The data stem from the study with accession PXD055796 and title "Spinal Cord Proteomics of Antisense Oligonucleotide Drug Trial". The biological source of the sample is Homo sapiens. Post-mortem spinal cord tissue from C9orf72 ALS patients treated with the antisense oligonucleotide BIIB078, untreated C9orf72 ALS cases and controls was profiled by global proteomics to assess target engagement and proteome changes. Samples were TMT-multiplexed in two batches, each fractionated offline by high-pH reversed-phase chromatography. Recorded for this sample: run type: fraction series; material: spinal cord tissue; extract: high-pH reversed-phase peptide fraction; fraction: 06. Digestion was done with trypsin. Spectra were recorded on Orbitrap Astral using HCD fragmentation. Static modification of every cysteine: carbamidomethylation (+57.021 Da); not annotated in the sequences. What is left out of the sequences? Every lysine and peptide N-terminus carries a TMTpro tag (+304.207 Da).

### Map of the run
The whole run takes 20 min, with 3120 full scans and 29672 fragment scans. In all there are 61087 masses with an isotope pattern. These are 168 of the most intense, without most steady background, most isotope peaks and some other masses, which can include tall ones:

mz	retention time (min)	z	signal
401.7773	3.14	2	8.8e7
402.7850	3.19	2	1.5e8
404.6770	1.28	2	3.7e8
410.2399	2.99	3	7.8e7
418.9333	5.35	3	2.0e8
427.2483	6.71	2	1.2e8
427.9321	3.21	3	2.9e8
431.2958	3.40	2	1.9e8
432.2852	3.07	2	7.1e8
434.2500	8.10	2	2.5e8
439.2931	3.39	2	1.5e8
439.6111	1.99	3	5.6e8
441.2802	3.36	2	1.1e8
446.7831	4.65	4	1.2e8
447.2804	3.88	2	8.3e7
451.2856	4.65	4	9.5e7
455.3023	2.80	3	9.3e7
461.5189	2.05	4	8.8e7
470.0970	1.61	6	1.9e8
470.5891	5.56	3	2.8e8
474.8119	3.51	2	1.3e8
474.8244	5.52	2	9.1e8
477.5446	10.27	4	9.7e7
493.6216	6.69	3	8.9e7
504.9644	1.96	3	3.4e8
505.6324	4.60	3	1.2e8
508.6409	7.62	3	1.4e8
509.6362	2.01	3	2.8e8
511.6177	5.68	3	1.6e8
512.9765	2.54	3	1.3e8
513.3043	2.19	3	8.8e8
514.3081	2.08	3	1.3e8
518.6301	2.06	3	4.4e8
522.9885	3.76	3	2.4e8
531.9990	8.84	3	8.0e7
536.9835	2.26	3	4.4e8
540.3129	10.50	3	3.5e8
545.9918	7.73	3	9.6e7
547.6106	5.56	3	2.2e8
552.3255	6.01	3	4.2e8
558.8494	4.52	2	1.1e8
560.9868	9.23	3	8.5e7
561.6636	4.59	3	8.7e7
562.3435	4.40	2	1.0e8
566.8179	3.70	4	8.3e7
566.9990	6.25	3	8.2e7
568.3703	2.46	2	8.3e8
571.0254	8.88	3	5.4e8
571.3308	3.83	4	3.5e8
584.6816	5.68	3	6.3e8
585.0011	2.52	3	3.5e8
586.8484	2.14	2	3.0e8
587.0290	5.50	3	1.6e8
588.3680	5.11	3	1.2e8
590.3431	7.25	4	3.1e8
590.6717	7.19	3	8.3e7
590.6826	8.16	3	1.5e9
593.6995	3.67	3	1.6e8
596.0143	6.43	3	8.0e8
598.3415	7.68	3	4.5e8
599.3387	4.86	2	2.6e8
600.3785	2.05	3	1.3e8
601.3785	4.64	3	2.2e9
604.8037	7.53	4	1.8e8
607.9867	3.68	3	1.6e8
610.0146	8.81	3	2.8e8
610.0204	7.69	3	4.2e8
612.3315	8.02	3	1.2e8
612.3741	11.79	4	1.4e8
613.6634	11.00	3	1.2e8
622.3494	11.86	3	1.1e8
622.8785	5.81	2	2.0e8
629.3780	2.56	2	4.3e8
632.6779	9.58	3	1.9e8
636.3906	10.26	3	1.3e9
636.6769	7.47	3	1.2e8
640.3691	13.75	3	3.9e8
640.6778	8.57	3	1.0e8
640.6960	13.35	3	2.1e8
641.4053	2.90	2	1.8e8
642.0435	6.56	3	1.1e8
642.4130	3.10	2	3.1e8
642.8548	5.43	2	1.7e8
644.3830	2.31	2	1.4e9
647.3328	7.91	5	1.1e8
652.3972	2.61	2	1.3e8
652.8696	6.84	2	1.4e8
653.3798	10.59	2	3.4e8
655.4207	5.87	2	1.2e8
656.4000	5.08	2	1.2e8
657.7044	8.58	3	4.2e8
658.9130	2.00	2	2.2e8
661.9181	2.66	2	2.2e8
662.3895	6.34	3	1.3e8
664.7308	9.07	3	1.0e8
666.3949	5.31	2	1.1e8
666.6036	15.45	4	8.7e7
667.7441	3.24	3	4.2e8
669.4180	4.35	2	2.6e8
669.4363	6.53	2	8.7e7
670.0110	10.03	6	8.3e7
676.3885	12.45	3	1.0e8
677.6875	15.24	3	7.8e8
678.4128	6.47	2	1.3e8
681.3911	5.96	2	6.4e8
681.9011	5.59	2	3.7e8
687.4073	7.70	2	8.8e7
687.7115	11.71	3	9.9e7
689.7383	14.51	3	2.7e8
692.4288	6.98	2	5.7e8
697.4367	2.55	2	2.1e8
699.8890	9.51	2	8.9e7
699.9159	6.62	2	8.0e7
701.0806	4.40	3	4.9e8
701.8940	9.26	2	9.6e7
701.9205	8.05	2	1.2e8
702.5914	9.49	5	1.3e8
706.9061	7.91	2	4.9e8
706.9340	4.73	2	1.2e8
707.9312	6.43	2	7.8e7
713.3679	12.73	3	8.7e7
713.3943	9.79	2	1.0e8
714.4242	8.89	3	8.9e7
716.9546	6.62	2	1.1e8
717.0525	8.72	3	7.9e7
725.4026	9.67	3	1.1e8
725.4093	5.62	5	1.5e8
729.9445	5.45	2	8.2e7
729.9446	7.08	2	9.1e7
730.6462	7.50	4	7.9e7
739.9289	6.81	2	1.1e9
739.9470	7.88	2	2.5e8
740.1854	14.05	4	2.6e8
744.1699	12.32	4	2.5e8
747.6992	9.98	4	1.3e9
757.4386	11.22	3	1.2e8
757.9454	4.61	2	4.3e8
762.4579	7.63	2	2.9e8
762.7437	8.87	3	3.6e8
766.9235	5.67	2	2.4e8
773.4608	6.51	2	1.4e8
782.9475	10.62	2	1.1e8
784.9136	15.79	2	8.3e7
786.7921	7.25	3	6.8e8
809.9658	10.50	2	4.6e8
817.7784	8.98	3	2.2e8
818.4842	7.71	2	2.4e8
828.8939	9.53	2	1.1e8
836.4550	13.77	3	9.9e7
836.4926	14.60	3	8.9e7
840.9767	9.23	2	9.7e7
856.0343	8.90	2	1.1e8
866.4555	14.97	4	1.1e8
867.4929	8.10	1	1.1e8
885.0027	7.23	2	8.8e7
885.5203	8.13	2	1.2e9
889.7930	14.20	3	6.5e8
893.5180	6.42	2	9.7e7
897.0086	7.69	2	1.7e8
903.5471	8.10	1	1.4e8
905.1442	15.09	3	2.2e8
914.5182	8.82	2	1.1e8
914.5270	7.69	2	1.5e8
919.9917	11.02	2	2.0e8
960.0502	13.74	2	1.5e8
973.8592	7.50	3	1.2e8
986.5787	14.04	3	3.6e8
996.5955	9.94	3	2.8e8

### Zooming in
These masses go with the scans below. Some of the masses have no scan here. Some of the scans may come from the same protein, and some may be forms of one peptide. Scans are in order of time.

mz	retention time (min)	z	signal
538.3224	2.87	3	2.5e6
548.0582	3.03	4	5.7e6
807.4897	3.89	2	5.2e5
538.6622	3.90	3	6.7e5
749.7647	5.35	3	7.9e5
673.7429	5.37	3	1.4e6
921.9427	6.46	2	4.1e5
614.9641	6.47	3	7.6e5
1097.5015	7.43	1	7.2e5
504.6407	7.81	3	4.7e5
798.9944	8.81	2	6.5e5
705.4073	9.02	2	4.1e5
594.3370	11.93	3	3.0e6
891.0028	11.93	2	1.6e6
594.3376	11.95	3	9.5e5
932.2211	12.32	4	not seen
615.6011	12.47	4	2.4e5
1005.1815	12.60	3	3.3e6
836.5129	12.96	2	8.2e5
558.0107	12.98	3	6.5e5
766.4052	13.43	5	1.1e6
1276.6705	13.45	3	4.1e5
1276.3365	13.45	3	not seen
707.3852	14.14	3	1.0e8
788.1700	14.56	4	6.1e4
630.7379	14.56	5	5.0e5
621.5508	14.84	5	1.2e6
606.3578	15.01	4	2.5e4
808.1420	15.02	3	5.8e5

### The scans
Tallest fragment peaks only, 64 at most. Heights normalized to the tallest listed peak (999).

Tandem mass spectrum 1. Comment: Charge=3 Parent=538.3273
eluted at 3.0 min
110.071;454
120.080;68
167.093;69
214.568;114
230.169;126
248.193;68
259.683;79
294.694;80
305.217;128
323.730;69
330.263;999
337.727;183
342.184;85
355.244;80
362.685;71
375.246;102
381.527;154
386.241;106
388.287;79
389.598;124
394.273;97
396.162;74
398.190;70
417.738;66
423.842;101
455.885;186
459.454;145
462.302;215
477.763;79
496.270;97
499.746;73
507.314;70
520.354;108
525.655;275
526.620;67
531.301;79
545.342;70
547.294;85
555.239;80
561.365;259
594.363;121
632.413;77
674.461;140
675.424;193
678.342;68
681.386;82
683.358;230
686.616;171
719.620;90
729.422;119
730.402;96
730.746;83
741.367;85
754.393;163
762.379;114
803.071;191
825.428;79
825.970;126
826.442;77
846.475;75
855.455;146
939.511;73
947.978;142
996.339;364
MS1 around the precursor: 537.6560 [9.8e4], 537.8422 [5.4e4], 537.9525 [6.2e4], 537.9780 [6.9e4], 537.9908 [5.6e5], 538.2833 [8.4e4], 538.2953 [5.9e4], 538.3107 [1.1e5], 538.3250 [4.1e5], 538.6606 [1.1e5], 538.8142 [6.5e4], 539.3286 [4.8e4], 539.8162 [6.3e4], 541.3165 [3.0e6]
Candidate: unknown

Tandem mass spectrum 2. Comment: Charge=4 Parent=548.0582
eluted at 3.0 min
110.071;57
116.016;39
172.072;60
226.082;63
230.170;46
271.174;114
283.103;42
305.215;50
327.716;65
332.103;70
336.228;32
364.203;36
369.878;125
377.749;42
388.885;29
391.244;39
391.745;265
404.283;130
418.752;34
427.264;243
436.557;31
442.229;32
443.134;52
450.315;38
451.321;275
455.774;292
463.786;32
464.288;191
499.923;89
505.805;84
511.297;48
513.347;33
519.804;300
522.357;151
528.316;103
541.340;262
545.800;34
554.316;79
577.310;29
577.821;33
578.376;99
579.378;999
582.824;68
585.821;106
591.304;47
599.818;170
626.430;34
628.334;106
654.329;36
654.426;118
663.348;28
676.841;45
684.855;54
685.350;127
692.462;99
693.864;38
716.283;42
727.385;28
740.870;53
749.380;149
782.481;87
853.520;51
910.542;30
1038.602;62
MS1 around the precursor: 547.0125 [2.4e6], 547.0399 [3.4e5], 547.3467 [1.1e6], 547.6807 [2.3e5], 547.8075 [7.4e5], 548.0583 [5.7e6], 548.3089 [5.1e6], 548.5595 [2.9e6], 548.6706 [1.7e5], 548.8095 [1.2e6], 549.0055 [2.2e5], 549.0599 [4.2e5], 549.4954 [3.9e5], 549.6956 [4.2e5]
Candidate: VHIQAGQCGNQIGAK - 50%; alternatively VHLQAGQCGNQIGAK - 50%
Protein: Tubulin beta-4B chain (TUBB4B, P68371) (or a close relative)
Fragment ions, taking the likeliest candidate: Imm-H = 110.071, internal GN = 172.072, b2++ = 271.174, cleaved tag = 305.215, b3++ = 327.716, internal CGN = 332.103, b4++ = 391.745, b1 = 404.283, b5-NH3++ = 418.752, b5++ = 427.264, y1 = 451.321, b6++ = 455.774, a2 = 513.347, b7++ = 519.804, y2 = 522.357, b2 = 541.340, y3 = 579.378, b8-NH3++ = 591.304, b8++ = 599.818, a3 = 626.430, b9++ = 628.334, b3 = 654.426, b10-NH3++ = 676.841, b10++ = 685.350, y4 = 692.462, b11-NH3++ = 740.870, b11++ = 749.380, b4 = 782.481, b5 = 853.520, b6 = 910.542, b7 = 1038.602

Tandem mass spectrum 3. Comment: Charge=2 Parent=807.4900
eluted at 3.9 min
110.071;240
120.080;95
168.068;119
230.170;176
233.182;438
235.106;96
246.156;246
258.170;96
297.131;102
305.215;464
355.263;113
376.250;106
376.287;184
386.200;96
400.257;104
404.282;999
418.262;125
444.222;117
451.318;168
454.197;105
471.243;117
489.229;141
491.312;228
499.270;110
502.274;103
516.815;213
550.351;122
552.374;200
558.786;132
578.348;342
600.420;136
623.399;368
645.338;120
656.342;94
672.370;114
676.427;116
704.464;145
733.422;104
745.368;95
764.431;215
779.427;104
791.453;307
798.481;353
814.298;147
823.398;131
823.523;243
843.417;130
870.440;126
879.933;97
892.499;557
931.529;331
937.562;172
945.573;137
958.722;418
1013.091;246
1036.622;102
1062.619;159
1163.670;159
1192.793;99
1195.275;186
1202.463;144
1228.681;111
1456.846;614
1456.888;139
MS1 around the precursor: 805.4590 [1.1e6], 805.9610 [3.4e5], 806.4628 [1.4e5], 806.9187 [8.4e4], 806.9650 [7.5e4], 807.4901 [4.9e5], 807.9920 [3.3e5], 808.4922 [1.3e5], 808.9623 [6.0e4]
Candidate: VSSVNTVATK - 99%
Protein: Gamma-synuclein (SNCG, O76070)
Fragment ions: cleaved tag = 305.215, a1 = 376.287, internal NTVA = 386.200, b1 = 404.282, y1 = 451.318, b2 = 491.312, a3 = 550.351, y2 = 552.374, b3 = 578.348, y3 = 623.399, y4-H2O = 704.464, b5 = 791.453, p-H2O++ = 798.481, y5 = 823.523, b6 = 892.499, y6 = 937.562, y7 = 1036.622, b8 = 1062.619, b9 = 1163.670

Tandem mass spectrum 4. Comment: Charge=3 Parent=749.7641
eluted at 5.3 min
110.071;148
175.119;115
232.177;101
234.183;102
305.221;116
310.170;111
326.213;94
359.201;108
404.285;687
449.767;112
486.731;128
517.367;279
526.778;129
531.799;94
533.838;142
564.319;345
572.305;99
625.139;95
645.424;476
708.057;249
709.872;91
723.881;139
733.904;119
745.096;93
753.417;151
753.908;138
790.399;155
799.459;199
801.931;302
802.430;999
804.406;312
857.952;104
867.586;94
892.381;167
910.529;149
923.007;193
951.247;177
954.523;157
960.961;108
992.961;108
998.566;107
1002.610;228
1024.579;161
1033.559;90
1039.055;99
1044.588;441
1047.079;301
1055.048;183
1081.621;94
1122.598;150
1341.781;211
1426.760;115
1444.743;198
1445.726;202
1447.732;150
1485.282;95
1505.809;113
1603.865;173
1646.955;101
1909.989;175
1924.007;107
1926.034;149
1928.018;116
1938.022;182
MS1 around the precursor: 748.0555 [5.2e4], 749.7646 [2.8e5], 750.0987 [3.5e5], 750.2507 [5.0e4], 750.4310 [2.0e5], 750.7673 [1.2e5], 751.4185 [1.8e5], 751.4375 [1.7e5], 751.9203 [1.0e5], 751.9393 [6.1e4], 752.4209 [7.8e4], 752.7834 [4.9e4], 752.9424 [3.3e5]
Candidate: VLQPPKGDVAAECVR - 90%
Protein: Catechol O-methyltransferase domain-containing protein 1 (COMTD1, Q86VU5)
Fragment ions: y1 = 175.119, b1 = 404.285, b2 = 517.367, b3 = 645.424, y11++ = 753.417, internal PPKGD = 799.459, y12++ = 801.931, y7 = 804.406, y11 = 1505.809

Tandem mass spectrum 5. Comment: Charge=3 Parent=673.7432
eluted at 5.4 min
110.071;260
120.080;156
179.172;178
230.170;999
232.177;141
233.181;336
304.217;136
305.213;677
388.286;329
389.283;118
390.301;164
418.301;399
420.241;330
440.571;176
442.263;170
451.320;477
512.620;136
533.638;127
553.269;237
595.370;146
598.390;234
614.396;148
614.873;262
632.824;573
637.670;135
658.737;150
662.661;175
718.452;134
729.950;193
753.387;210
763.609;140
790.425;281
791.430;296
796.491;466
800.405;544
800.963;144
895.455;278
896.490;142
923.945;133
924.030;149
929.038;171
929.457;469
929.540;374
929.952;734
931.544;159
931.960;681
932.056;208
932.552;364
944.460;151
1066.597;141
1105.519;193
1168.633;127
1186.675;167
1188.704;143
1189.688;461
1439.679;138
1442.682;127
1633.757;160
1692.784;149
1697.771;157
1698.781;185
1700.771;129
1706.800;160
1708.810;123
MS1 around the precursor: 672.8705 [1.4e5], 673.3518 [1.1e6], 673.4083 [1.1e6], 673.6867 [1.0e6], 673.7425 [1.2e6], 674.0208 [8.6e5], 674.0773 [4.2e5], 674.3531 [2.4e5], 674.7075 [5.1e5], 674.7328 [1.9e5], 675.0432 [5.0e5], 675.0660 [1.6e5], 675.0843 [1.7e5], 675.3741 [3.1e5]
Candidate: LQEDKPTFK via the M+1 peak - 75%
Protein: Caldesmon (CALD1, Q05682), if the peptide is right
Fragment ions: Imm-F = 120.080, cleaved tag = 305.213, a1 = 390.301, b1 = 418.301, y1 = 451.320, y2 = 598.390, b4 = 790.425, b4 13C = 791.430, y4 = 796.491, y8++ = 800.963

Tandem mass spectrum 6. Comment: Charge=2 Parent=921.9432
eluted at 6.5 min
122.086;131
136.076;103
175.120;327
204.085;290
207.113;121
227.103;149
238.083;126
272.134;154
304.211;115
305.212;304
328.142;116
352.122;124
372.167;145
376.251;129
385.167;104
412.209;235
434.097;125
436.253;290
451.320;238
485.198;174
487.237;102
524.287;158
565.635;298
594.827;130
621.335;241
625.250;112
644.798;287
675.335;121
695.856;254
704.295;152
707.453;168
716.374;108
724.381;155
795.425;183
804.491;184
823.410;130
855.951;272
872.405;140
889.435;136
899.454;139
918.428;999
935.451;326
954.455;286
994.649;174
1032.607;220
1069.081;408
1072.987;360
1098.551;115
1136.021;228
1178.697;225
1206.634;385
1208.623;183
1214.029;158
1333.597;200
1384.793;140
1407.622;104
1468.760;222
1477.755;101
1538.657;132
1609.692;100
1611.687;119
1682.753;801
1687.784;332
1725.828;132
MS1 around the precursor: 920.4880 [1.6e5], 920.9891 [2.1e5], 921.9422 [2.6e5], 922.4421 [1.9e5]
Candidate: MGQMAMGGAMGINNR - 90%
Protein: Non-POU domain-containing octamer-binding protein (NONO, Q15233)
Fragment ions: y1 = 175.120, y2-NH3 = 272.134, cleaved tag = 305.212, b1 = 436.253, b3 = 621.335, b5 = 823.410, y9-NH3 = 872.405, y9 = 889.435, b6 = 954.455, y13-NH3 = 1333.597, y14 = 1407.622

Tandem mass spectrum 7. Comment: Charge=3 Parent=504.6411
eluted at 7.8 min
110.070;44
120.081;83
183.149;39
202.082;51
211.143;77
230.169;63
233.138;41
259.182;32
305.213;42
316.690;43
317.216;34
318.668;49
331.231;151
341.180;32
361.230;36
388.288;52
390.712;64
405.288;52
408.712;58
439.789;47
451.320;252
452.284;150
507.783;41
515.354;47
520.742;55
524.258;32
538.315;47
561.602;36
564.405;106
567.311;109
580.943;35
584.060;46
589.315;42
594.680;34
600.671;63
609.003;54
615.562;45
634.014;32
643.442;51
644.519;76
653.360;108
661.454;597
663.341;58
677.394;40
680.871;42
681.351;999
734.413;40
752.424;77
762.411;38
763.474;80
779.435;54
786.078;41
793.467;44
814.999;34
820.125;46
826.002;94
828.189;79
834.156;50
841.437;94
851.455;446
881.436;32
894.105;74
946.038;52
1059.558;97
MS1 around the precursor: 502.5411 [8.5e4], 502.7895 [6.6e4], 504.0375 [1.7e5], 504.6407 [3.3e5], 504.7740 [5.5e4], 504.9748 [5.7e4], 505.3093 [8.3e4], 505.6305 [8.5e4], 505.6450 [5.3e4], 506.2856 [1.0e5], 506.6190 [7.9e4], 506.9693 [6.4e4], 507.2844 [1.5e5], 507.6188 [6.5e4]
Candidate: FN[Deamidated]NVAPLK - 90%; alternatively FNN[Deamidated]VAPLK - 5%
Protein: Contactin-associated protein 1 (CNTNAP1, P78357)
Fragment ions, taking the likeliest candidate: Imm-F = 120.081, internal PL-CO = 183.149, internal PL = 211.143, cleaved tag = 305.213, y3++ = 331.231, y1 = 451.320, b1 = 452.284, y2 = 564.405, b2 = 567.311, y3-H2O = 643.442, a3 = 653.360, y3 = 661.454, b3-H2O = 663.341, b3 = 681.351, b4-H2O = 762.411, b5 = 851.455

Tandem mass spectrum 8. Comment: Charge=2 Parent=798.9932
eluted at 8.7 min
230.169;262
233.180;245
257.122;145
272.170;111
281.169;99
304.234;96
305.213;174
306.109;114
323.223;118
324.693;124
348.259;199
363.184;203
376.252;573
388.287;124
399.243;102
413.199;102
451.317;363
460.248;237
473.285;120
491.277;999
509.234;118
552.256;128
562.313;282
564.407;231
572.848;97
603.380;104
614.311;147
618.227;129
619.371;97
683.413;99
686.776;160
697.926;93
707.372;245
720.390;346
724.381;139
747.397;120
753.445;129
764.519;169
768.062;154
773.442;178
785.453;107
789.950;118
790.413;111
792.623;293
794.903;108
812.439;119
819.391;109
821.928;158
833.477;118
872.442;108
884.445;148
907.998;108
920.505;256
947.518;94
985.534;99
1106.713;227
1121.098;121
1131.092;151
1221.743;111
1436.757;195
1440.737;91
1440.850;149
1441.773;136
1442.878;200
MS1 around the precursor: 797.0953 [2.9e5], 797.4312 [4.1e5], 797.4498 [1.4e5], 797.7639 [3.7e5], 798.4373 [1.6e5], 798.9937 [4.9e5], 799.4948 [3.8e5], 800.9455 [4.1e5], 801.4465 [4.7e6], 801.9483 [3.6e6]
Candidate: AN[Deamidated]ATGISLIK - 99%
Protein: Glycerol-3-phosphate dehydrogenase [NAD(+)], cytoplasmic (GPD1, P21695)
Fragment ions: cleaved tag = 305.213, a1 = 348.259, b1 = 376.252, y1 = 451.317, b2 = 491.277, b3 = 562.313, y2 = 564.407, b5 = 720.390, y4 = 764.519, b6 = 833.477, b7 = 920.505, y8 = 1106.713, y9 = 1221.743

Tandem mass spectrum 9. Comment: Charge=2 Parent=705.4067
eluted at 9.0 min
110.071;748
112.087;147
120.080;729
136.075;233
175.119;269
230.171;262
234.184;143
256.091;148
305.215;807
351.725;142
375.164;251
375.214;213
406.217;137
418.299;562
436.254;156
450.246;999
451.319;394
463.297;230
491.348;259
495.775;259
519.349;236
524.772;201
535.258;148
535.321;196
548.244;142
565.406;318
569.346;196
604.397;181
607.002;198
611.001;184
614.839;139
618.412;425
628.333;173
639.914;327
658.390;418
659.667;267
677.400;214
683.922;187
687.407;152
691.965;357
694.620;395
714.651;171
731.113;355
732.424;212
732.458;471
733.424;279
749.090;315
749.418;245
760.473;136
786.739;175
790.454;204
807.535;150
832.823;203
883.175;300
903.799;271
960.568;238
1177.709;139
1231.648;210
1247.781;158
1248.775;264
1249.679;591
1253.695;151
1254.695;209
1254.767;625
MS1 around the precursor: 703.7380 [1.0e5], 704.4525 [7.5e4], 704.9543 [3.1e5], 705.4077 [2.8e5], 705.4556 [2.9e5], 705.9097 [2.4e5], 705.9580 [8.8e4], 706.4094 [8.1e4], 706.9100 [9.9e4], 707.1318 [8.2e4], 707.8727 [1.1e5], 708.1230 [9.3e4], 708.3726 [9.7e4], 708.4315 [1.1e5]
Candidate: LTVNLDFQR - 98%
Protein: Acid ceramidase (ASAH1, Q13510)
Fragment ions: Imm-R-NH3 = 112.087, Imm-F = 120.080, y1 = 175.119, cleaved tag = 305.215, b1 = 418.299, y3 = 450.246, a2 = 491.348, b2 = 519.349, y4-NH3 = 548.244, b3 = 618.412, b4 = 732.458, b6 = 960.568

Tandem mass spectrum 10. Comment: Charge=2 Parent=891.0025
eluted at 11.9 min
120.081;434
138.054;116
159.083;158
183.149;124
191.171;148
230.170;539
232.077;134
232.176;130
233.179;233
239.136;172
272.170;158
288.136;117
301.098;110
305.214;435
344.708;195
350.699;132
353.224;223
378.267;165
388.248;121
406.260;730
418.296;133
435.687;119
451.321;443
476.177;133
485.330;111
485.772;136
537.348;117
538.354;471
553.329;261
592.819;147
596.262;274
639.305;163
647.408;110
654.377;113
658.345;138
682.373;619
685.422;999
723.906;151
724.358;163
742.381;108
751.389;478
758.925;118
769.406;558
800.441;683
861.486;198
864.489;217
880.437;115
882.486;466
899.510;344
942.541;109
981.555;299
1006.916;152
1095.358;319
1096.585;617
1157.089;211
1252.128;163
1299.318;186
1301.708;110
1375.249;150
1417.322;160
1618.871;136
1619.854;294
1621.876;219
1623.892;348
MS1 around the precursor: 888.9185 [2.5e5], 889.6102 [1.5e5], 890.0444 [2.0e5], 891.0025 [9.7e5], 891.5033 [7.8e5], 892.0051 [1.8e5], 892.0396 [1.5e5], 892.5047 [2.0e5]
Candidate: TFESLVDFSK - 99%
Protein: Hydroxyacyl-coenzyme A dehydrogenase, mitochondrial (HADH, Q16836)
Fragment ions: Imm-F = 120.081, cleaved tag = 305.214, a1 = 378.267, b1 = 406.260, y1 = 451.321, y2 = 538.354, b2 = 553.329, a3 = 654.377, b3 = 682.373, y3 = 685.422, b4-H2O = 751.389, b4 = 769.406, y4 = 800.441, b5-H2O = 864.489, b5 = 882.486, y5 = 899.510, b6 = 981.555, b7 = 1096.585

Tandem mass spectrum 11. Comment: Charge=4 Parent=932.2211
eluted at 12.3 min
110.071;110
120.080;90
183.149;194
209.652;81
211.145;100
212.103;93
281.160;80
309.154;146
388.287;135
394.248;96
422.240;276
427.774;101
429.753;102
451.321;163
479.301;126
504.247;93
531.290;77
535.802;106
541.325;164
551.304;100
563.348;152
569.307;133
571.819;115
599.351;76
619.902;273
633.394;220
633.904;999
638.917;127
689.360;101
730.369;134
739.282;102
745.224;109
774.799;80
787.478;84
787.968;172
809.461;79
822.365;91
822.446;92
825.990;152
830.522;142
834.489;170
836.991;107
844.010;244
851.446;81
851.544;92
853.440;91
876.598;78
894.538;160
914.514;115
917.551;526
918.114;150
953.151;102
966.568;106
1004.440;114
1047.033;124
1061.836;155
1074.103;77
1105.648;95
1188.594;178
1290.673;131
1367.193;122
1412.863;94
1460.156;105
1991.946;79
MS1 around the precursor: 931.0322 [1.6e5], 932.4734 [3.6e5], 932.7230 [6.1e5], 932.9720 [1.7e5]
Candidate: SISEIKPPNLFPLAPQEITHCHDEDDD - 60%
Protein: Cytosolic purine 5'-nucleotidase (NT5C2, P49902), if the peptide is right
Fragment ions: Imm-H = 110.071, Imm-F = 120.080, b6++ = 633.904, y6 = 745.224, b9++ = 787.968, b5 = 834.489, b12++ = 966.568

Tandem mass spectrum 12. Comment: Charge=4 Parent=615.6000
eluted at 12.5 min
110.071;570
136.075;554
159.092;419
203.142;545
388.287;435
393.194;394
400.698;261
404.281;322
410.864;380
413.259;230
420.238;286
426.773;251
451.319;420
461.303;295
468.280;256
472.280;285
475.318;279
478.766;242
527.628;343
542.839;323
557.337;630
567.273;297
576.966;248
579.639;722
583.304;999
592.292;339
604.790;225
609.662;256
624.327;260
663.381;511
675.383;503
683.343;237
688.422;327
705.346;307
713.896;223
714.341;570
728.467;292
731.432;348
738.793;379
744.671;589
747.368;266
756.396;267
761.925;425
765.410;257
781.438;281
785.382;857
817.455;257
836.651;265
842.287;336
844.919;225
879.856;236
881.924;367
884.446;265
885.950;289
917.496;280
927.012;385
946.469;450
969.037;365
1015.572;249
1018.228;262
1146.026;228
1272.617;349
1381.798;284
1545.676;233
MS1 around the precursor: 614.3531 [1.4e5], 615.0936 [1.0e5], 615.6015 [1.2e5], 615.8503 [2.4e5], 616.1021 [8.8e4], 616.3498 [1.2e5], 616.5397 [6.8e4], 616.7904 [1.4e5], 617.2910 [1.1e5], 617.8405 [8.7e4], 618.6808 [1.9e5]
Candidate: DYMAVLIKDDGTLQLR - 90%
Protein: Contactin-associated protein 1 (CNTNAP1, P78357)
Fragment ions: Imm-Y = 136.075, b1 = 420.238, b2 = 583.304, y9++ = 675.383, b3 = 714.341, b4 = 785.382, b5 = 884.446

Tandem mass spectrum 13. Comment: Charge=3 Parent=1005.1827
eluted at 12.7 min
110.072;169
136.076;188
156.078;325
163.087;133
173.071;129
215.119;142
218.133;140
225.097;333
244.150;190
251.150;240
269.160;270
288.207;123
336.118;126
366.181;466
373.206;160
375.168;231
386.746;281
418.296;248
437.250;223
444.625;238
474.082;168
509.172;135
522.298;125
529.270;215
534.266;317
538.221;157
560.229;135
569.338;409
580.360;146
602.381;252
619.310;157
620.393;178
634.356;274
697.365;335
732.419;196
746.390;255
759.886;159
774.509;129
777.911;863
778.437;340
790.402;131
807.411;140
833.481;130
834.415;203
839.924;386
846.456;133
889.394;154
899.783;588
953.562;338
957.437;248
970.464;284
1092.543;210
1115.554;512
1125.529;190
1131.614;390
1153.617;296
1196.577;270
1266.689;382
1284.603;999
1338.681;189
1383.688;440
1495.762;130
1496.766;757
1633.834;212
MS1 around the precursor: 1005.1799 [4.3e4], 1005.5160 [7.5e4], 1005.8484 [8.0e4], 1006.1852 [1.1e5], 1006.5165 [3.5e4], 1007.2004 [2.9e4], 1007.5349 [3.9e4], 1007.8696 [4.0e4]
Candidate: unassigned

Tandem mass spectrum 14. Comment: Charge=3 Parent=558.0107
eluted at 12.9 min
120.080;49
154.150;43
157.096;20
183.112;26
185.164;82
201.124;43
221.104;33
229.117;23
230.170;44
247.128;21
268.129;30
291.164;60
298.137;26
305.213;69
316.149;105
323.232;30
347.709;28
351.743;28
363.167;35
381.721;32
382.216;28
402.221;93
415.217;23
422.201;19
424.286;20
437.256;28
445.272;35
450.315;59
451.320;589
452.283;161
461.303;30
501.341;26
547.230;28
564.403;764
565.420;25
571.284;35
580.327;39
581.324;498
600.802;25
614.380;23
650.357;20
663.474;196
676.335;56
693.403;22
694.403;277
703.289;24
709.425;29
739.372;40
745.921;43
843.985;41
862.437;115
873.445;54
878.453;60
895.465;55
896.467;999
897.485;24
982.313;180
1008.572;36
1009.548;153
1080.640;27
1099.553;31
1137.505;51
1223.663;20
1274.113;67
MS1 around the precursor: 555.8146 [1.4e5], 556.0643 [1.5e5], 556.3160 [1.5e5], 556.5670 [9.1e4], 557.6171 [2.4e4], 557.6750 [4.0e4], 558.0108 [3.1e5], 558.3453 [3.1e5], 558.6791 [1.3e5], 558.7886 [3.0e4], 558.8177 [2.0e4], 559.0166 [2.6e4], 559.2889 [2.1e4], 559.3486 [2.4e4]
Candidate: FEISDIVIK - 99%
Protein: Phenylalanine--tRNA ligase beta subunit (FARSB, Q9NSD9)
Fragment ions: Imm-F = 120.080, internal IS-H2O = 183.112, internal IS = 201.124, internal DI = 229.117, internal ISD-H2O = 298.137, cleaved tag = 305.213, internal ISD = 316.149, internal SDIV = 415.217, a1 = 424.286, y1 = 451.320, b1 = 452.283, y2 = 564.403, b2 = 581.324, y3 = 663.474, b3 = 694.403, b5-H2O = 878.453, b5 = 896.467, b6 = 1009.548

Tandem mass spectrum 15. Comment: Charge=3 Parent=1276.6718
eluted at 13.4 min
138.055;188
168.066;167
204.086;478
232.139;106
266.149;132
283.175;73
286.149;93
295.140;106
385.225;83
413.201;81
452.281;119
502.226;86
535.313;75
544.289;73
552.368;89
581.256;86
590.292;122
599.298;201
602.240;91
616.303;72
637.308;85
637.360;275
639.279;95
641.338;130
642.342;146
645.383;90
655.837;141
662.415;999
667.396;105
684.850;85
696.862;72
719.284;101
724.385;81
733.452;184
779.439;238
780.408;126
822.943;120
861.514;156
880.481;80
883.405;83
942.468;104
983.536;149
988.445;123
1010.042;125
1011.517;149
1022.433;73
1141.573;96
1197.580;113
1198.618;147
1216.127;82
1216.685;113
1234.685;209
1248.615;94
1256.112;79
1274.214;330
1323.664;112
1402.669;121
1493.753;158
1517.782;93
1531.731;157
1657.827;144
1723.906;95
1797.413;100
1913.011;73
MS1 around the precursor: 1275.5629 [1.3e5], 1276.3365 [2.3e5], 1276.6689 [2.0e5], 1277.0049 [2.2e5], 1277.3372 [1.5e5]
Candidate: FGQAATMEGIGAIGGTPPAFN[Deamidated]RAAPGAEFAPNK via the M+2 peak - 65%; alternatively FGQAATMEGIGAIGGTPPAFNRAAPGAEFAPNK via the M+3 peak - 25%
Protein: Non-POU domain-containing octamer-binding protein (NONO, Q15233)
Fragment ions, taking the likeliest candidate: internal PPA = 266.149, b1 = 452.281, internal PGAEF = 502.226, b3 = 637.360, y3-NH3 = 645.383, y3 = 662.415, y4 = 733.452, b5 = 779.439, b6 = 880.481, b7 = 1011.517, b9 = 1197.580, y9 = 1234.685

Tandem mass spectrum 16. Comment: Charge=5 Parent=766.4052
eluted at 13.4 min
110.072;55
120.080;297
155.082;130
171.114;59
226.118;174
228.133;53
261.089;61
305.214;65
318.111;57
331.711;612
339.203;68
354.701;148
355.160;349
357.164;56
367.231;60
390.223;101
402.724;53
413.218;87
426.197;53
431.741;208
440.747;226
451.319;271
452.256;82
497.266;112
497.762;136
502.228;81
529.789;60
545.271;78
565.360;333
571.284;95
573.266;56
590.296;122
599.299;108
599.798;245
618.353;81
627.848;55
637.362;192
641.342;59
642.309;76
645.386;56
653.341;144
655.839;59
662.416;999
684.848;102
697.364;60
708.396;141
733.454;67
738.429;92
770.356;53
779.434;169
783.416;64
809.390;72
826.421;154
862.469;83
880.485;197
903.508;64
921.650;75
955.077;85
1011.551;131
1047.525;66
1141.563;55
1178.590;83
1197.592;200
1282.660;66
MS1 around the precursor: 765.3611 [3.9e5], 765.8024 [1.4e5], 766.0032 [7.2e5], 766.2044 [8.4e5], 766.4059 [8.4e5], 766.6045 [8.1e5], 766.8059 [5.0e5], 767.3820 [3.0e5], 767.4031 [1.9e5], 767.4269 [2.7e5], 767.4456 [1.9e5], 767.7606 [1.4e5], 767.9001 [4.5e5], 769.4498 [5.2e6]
Candidate: FGQAATMEGIGAIGGTPPAFN[Deamidated]RAAPGAEFAPNK via the M+2 peak - 85%
Protein: Non-POU domain-containing octamer-binding protein (NONO, Q15233)
Fragment ions: Imm-F = 120.080, internal PG = 155.082, internal GI = 171.114, internal APG = 226.118, internal GIG = 228.133, internal ME = 261.089, cleaved tag = 305.214, internal MEG = 318.111, y3++ = 331.711, internal PGAE = 355.160, y4++ = 367.231, internal PPAF = 413.218, y1 = 451.319, internal PGAEF = 502.228, y2 = 565.360, internal PGAEFA = 573.266, b3 = 637.362, y3-NH3 = 645.386, y3 = 662.416, b4 = 708.396, y4 = 733.454, b5 = 779.434, b6-H2O = 862.469, b6 = 880.485, b9 = 1197.592

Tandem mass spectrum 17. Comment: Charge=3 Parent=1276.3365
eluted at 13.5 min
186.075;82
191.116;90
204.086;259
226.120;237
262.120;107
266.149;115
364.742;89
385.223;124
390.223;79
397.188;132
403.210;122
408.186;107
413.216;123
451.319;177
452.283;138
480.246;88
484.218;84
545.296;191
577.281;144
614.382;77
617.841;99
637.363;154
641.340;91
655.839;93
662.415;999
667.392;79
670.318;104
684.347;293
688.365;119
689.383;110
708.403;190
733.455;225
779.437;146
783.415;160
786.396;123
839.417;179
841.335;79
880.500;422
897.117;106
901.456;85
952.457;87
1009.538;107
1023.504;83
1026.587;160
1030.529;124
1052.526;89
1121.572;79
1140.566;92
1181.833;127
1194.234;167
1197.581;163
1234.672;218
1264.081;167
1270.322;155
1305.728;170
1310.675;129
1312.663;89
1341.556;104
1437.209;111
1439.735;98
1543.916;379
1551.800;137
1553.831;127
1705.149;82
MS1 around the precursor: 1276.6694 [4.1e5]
Candidate: FGQAATMEGIGAIGGTPPAFN[Deamidated]RAAPGAEFAPNK via the M+1 peak - 80%; alternatively FGQAATMEGIGAIGGTPPAFNRAAPGAEFAPNK via the M+2 peak - 5%
Protein: Non-POU domain-containing octamer-binding protein (NONO, Q15233)
Fragment ions, taking the likeliest candidate: internal APG = 226.120, internal PPA = 266.149, internal PPAF = 413.216, y1 = 451.319, b1 = 452.283, y9++ = 617.841, b3 = 637.363, y3 = 662.415, internal PPAFN[Deamidated]R = 684.347, b4 = 708.403, y4 = 733.455, b5 = 779.437, b8 = 1140.566, b9 = 1197.581, y9 = 1234.672, p-NH3+++ = 1270.322, b10 = 1310.675, b13 = 1551.800

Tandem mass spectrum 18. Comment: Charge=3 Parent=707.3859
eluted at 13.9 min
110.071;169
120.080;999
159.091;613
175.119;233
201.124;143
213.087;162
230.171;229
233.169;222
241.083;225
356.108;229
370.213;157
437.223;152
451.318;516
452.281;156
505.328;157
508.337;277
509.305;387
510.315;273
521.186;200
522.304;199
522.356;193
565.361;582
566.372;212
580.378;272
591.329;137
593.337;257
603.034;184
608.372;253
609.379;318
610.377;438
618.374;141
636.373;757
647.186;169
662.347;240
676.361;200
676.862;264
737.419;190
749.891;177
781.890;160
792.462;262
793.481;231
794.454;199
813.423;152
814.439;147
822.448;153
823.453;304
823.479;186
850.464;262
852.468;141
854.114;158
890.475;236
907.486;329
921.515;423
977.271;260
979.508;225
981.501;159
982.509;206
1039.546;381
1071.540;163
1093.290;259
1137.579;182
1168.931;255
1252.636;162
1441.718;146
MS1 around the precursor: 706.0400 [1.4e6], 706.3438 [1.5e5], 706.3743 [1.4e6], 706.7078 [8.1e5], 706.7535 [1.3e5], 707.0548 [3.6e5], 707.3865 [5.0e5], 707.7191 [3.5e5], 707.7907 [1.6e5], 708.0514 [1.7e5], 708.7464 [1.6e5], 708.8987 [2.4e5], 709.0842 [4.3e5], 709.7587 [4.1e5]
Candidate: VTMWVFEEDIGGK via the M+1 peak - 99%
Protein: Glycerol-3-phosphate dehydrogenase [NAD(+)], cytoplasmic (GPD1, P21695)
Fragment ions: Imm-F = 120.080, Imm-W = 159.091, y1 = 451.318, b2 = 505.328, y2 = 508.337, internal FEED = 521.186, y3 = 565.361, a3 = 608.372, a3 13C = 609.379, b3 = 636.373, a4 = 794.454, b4 = 822.448, b4 13C = 823.453, b5 = 921.515

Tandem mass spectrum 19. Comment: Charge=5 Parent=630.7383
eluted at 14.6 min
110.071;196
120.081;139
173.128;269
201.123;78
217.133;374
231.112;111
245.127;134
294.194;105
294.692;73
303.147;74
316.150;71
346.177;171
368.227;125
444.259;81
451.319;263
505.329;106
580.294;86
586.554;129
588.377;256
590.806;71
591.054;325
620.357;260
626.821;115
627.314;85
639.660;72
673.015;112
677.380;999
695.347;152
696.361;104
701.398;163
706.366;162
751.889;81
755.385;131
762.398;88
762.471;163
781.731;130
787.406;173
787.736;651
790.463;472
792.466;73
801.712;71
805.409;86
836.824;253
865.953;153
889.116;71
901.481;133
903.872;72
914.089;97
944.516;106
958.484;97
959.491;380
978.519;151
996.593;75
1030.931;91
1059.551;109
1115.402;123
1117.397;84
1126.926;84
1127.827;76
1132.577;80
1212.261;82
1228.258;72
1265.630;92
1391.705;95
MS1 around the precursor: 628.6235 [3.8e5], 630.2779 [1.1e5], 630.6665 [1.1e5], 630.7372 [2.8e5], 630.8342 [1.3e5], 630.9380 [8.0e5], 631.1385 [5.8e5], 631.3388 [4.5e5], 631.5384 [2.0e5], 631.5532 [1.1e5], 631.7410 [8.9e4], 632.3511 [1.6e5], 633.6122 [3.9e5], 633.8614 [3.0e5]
Candidate: SLDGIPFTVDAGGLIHCIEDFHK - 99%
Protein: Lipoma-preferred partner (LPP, Q93052)
Fragment ions: Imm-H = 110.071, Imm-F = 120.081, y2++ = 294.692, internal TVD = 316.150, internal PFT = 346.177, y3++ = 368.227, y1 = 451.319, b2 = 505.329, y2 = 588.377, b3 = 620.357, y7++ = 626.821, b4 = 677.380, y8++ = 695.347, y9++ = 751.889, a5 = 762.471, y18+++ = 787.406, b5 = 790.463, y14++ = 958.484

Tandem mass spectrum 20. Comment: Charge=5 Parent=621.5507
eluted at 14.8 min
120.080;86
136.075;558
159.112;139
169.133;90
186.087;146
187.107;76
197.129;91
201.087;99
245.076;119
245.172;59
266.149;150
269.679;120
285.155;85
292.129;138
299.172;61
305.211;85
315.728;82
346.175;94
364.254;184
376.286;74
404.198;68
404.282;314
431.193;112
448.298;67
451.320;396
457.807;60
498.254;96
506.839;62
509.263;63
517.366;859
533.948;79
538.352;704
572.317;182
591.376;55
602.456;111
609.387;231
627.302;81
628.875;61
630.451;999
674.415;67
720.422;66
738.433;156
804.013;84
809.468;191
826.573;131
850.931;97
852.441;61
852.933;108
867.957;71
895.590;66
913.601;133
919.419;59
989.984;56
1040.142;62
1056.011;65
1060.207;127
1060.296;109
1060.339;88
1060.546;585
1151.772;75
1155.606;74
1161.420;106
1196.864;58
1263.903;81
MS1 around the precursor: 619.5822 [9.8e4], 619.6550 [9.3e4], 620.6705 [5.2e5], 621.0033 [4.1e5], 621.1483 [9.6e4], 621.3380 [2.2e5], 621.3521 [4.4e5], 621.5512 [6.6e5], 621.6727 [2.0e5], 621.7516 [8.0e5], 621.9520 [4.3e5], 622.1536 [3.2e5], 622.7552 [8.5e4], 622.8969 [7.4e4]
Candidate: VILPVSVDEYQVGQLYSVAEASK via the M+1 peak - 90%
Protein: Phosphatidylinositol transfer protein alpha isoform (PITPNA, Q00169)
Fragment ions: Imm-Y = 136.075, internal VS-CO = 159.112, internal PV-CO = 169.133, internal GQ = 186.087, internal VS = 187.107, internal PV = 197.129, internal AE = 201.087, internal DE = 245.076, y2++ = 269.679, internal QVG = 285.155, internal YQ = 292.129, internal GQL = 299.172, a1 = 376.286, b1 = 404.282, y1 = 451.320, internal PVSVD = 498.254, b2 = 517.366, y2 = 538.352, y3-H2O = 591.376, a3 = 602.456, y3 = 609.387, internal PVSVDE = 627.302, b3 = 630.451, y4-H2O = 720.422, y4 = 738.433, y5 = 809.468, b5 = 826.573, b6-H2O = 895.590, b6 = 913.601

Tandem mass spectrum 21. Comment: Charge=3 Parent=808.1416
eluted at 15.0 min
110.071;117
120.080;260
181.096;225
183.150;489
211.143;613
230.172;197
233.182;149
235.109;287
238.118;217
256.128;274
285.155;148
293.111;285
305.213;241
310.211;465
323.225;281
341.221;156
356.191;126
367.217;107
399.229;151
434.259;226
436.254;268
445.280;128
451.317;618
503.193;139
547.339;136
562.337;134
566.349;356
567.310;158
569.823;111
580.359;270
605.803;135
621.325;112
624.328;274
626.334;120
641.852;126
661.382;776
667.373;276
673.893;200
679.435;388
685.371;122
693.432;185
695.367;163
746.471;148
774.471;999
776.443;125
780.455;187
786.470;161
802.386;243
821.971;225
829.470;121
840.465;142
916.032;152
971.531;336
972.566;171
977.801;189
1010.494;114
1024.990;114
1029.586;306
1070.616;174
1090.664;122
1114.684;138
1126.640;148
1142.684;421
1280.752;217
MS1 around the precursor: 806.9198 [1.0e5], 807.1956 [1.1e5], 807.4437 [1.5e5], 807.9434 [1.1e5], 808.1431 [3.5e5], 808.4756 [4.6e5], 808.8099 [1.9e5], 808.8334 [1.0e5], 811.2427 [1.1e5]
Candidate: ELNLPTGIPIVYELDK - 99%
Protein: Phosphoglycerate mutase 1 (PGAM1, P18669) (or a close relative)
Fragment ions: internal PTG-H2O = 238.118, internal PTG = 256.128, cleaved tag = 305.213, internal PIV = 310.211, internal LNL = 341.221, b1 = 434.259, y1 = 451.317, b2 = 547.339, y2 = 566.349, b3 = 661.382, y3 = 679.435, a4 = 746.471, b4 = 774.471, y11++ = 776.443, y5 = 971.531, b6 = 972.566, b7 = 1029.586, y6 = 1070.616, a8 = 1114.684, b8 = 1142.684, y8 = 1280.752

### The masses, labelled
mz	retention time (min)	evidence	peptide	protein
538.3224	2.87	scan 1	unlabelled	-
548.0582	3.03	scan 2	VHIQAGQCGNQIGAK (I or L uncertain)	TUBB4B (or a close relative)
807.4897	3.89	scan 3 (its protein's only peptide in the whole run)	VSSVNTVATK	SNCG (rests on one peptide)
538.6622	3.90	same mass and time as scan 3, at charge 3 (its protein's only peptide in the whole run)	VSSVNTVATK	SNCG (rests on one peptide)
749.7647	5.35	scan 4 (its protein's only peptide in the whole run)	VLQPPKGDVAAECVR	COMTD1 (rests on one peptide)
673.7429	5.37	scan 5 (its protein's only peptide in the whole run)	LQEDKPTFK via the M+1 peak (uncertain)	CALD1, if the peptide is right (rests on one peptide)
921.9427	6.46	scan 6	MGQMAMGGAMGINNR	NONO
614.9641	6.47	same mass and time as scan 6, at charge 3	MGQMAMGGAMGINNR	NONO
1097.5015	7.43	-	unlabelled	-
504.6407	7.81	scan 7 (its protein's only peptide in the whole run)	FN[Deamidated]NVAPLK (site uncertain)	CNTNAP1 (rests on one peptide)
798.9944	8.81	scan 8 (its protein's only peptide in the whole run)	AN[Deamidated]ATGISLIK	GPD1 (rests on one peptide)
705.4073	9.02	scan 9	LTVNLDFQR	ASAH1
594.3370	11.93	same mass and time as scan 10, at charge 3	TFESLVDFSK	HADH
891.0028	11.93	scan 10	TFESLVDFSK	HADH
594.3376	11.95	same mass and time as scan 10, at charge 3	TFESLVDFSK	HADH
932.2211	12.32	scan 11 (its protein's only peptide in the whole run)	SISEIKPPNLFPLAPQEITHCHDEDDD (uncertain)	NT5C2, if the peptide is right (rests on one peptide)
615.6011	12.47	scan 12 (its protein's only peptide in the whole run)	DYMAVLIKDDGTLQLR	CNTNAP1 (rests on one peptide)
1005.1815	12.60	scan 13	unlabelled	-
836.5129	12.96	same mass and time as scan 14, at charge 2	FEISDIVIK	FARSB
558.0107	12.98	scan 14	FEISDIVIK	FARSB
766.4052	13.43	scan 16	FGQAATMEGIGAIGGTPPAFN[Deamidated]RAAPGAEFAPNK via the M+2 peak	NONO
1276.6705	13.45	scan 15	FGQAATMEGIGAIGGTPPAFN[Deamidated]RAAPGAEFAPNK via the M+2 peak (uncertain)	NONO
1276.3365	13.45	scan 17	FGQAATMEGIGAIGGTPPAFN[Deamidated]RAAPGAEFAPNK via the M+1 peak (uncertain)	NONO
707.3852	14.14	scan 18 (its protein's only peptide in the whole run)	VTMWVFEEDIGGK via the M+1 peak	GPD1 (rests on one peptide)
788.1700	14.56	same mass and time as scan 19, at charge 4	SLDGIPFTVDAGGLIHCIEDFHK	LPP
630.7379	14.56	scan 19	SLDGIPFTVDAGGLIHCIEDFHK	LPP
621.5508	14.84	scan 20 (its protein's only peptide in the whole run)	VILPVSVDEYQVGQLYSVAEASK via the M+1 peak	PITPNA (rests on one peptide)
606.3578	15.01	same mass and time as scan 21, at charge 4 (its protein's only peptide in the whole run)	ELNLPTGIPIVYELDK	PGAM1 (or a close relative) (rests on one peptide)
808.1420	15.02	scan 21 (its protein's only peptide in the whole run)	ELNLPTGIPIVYELDK	PGAM1 (or a close relative) (rests on one peptide)

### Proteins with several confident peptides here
- Scans 6, 15, 16 and 17: 2 peptides of Non-POU domain-containing octamer-binding protein (NONO, Q15233). These scans cover residues 384-398 and 435-467 of its 471 residues.
- Scans 7 and 12: 2 peptides of Contactin-associated protein 1 (CNTNAP1, P78357). These scans cover residues 1106-1121 and 1215-1222 of its 1384 residues.
- Scans 8 and 18: 2 peptides of Glycerol-3-phosphate dehydrogenase [NAD(+)], cytoplasmic (GPD1, P21695). These scans cover residues 36-48 and 111-120 of its 349 residues.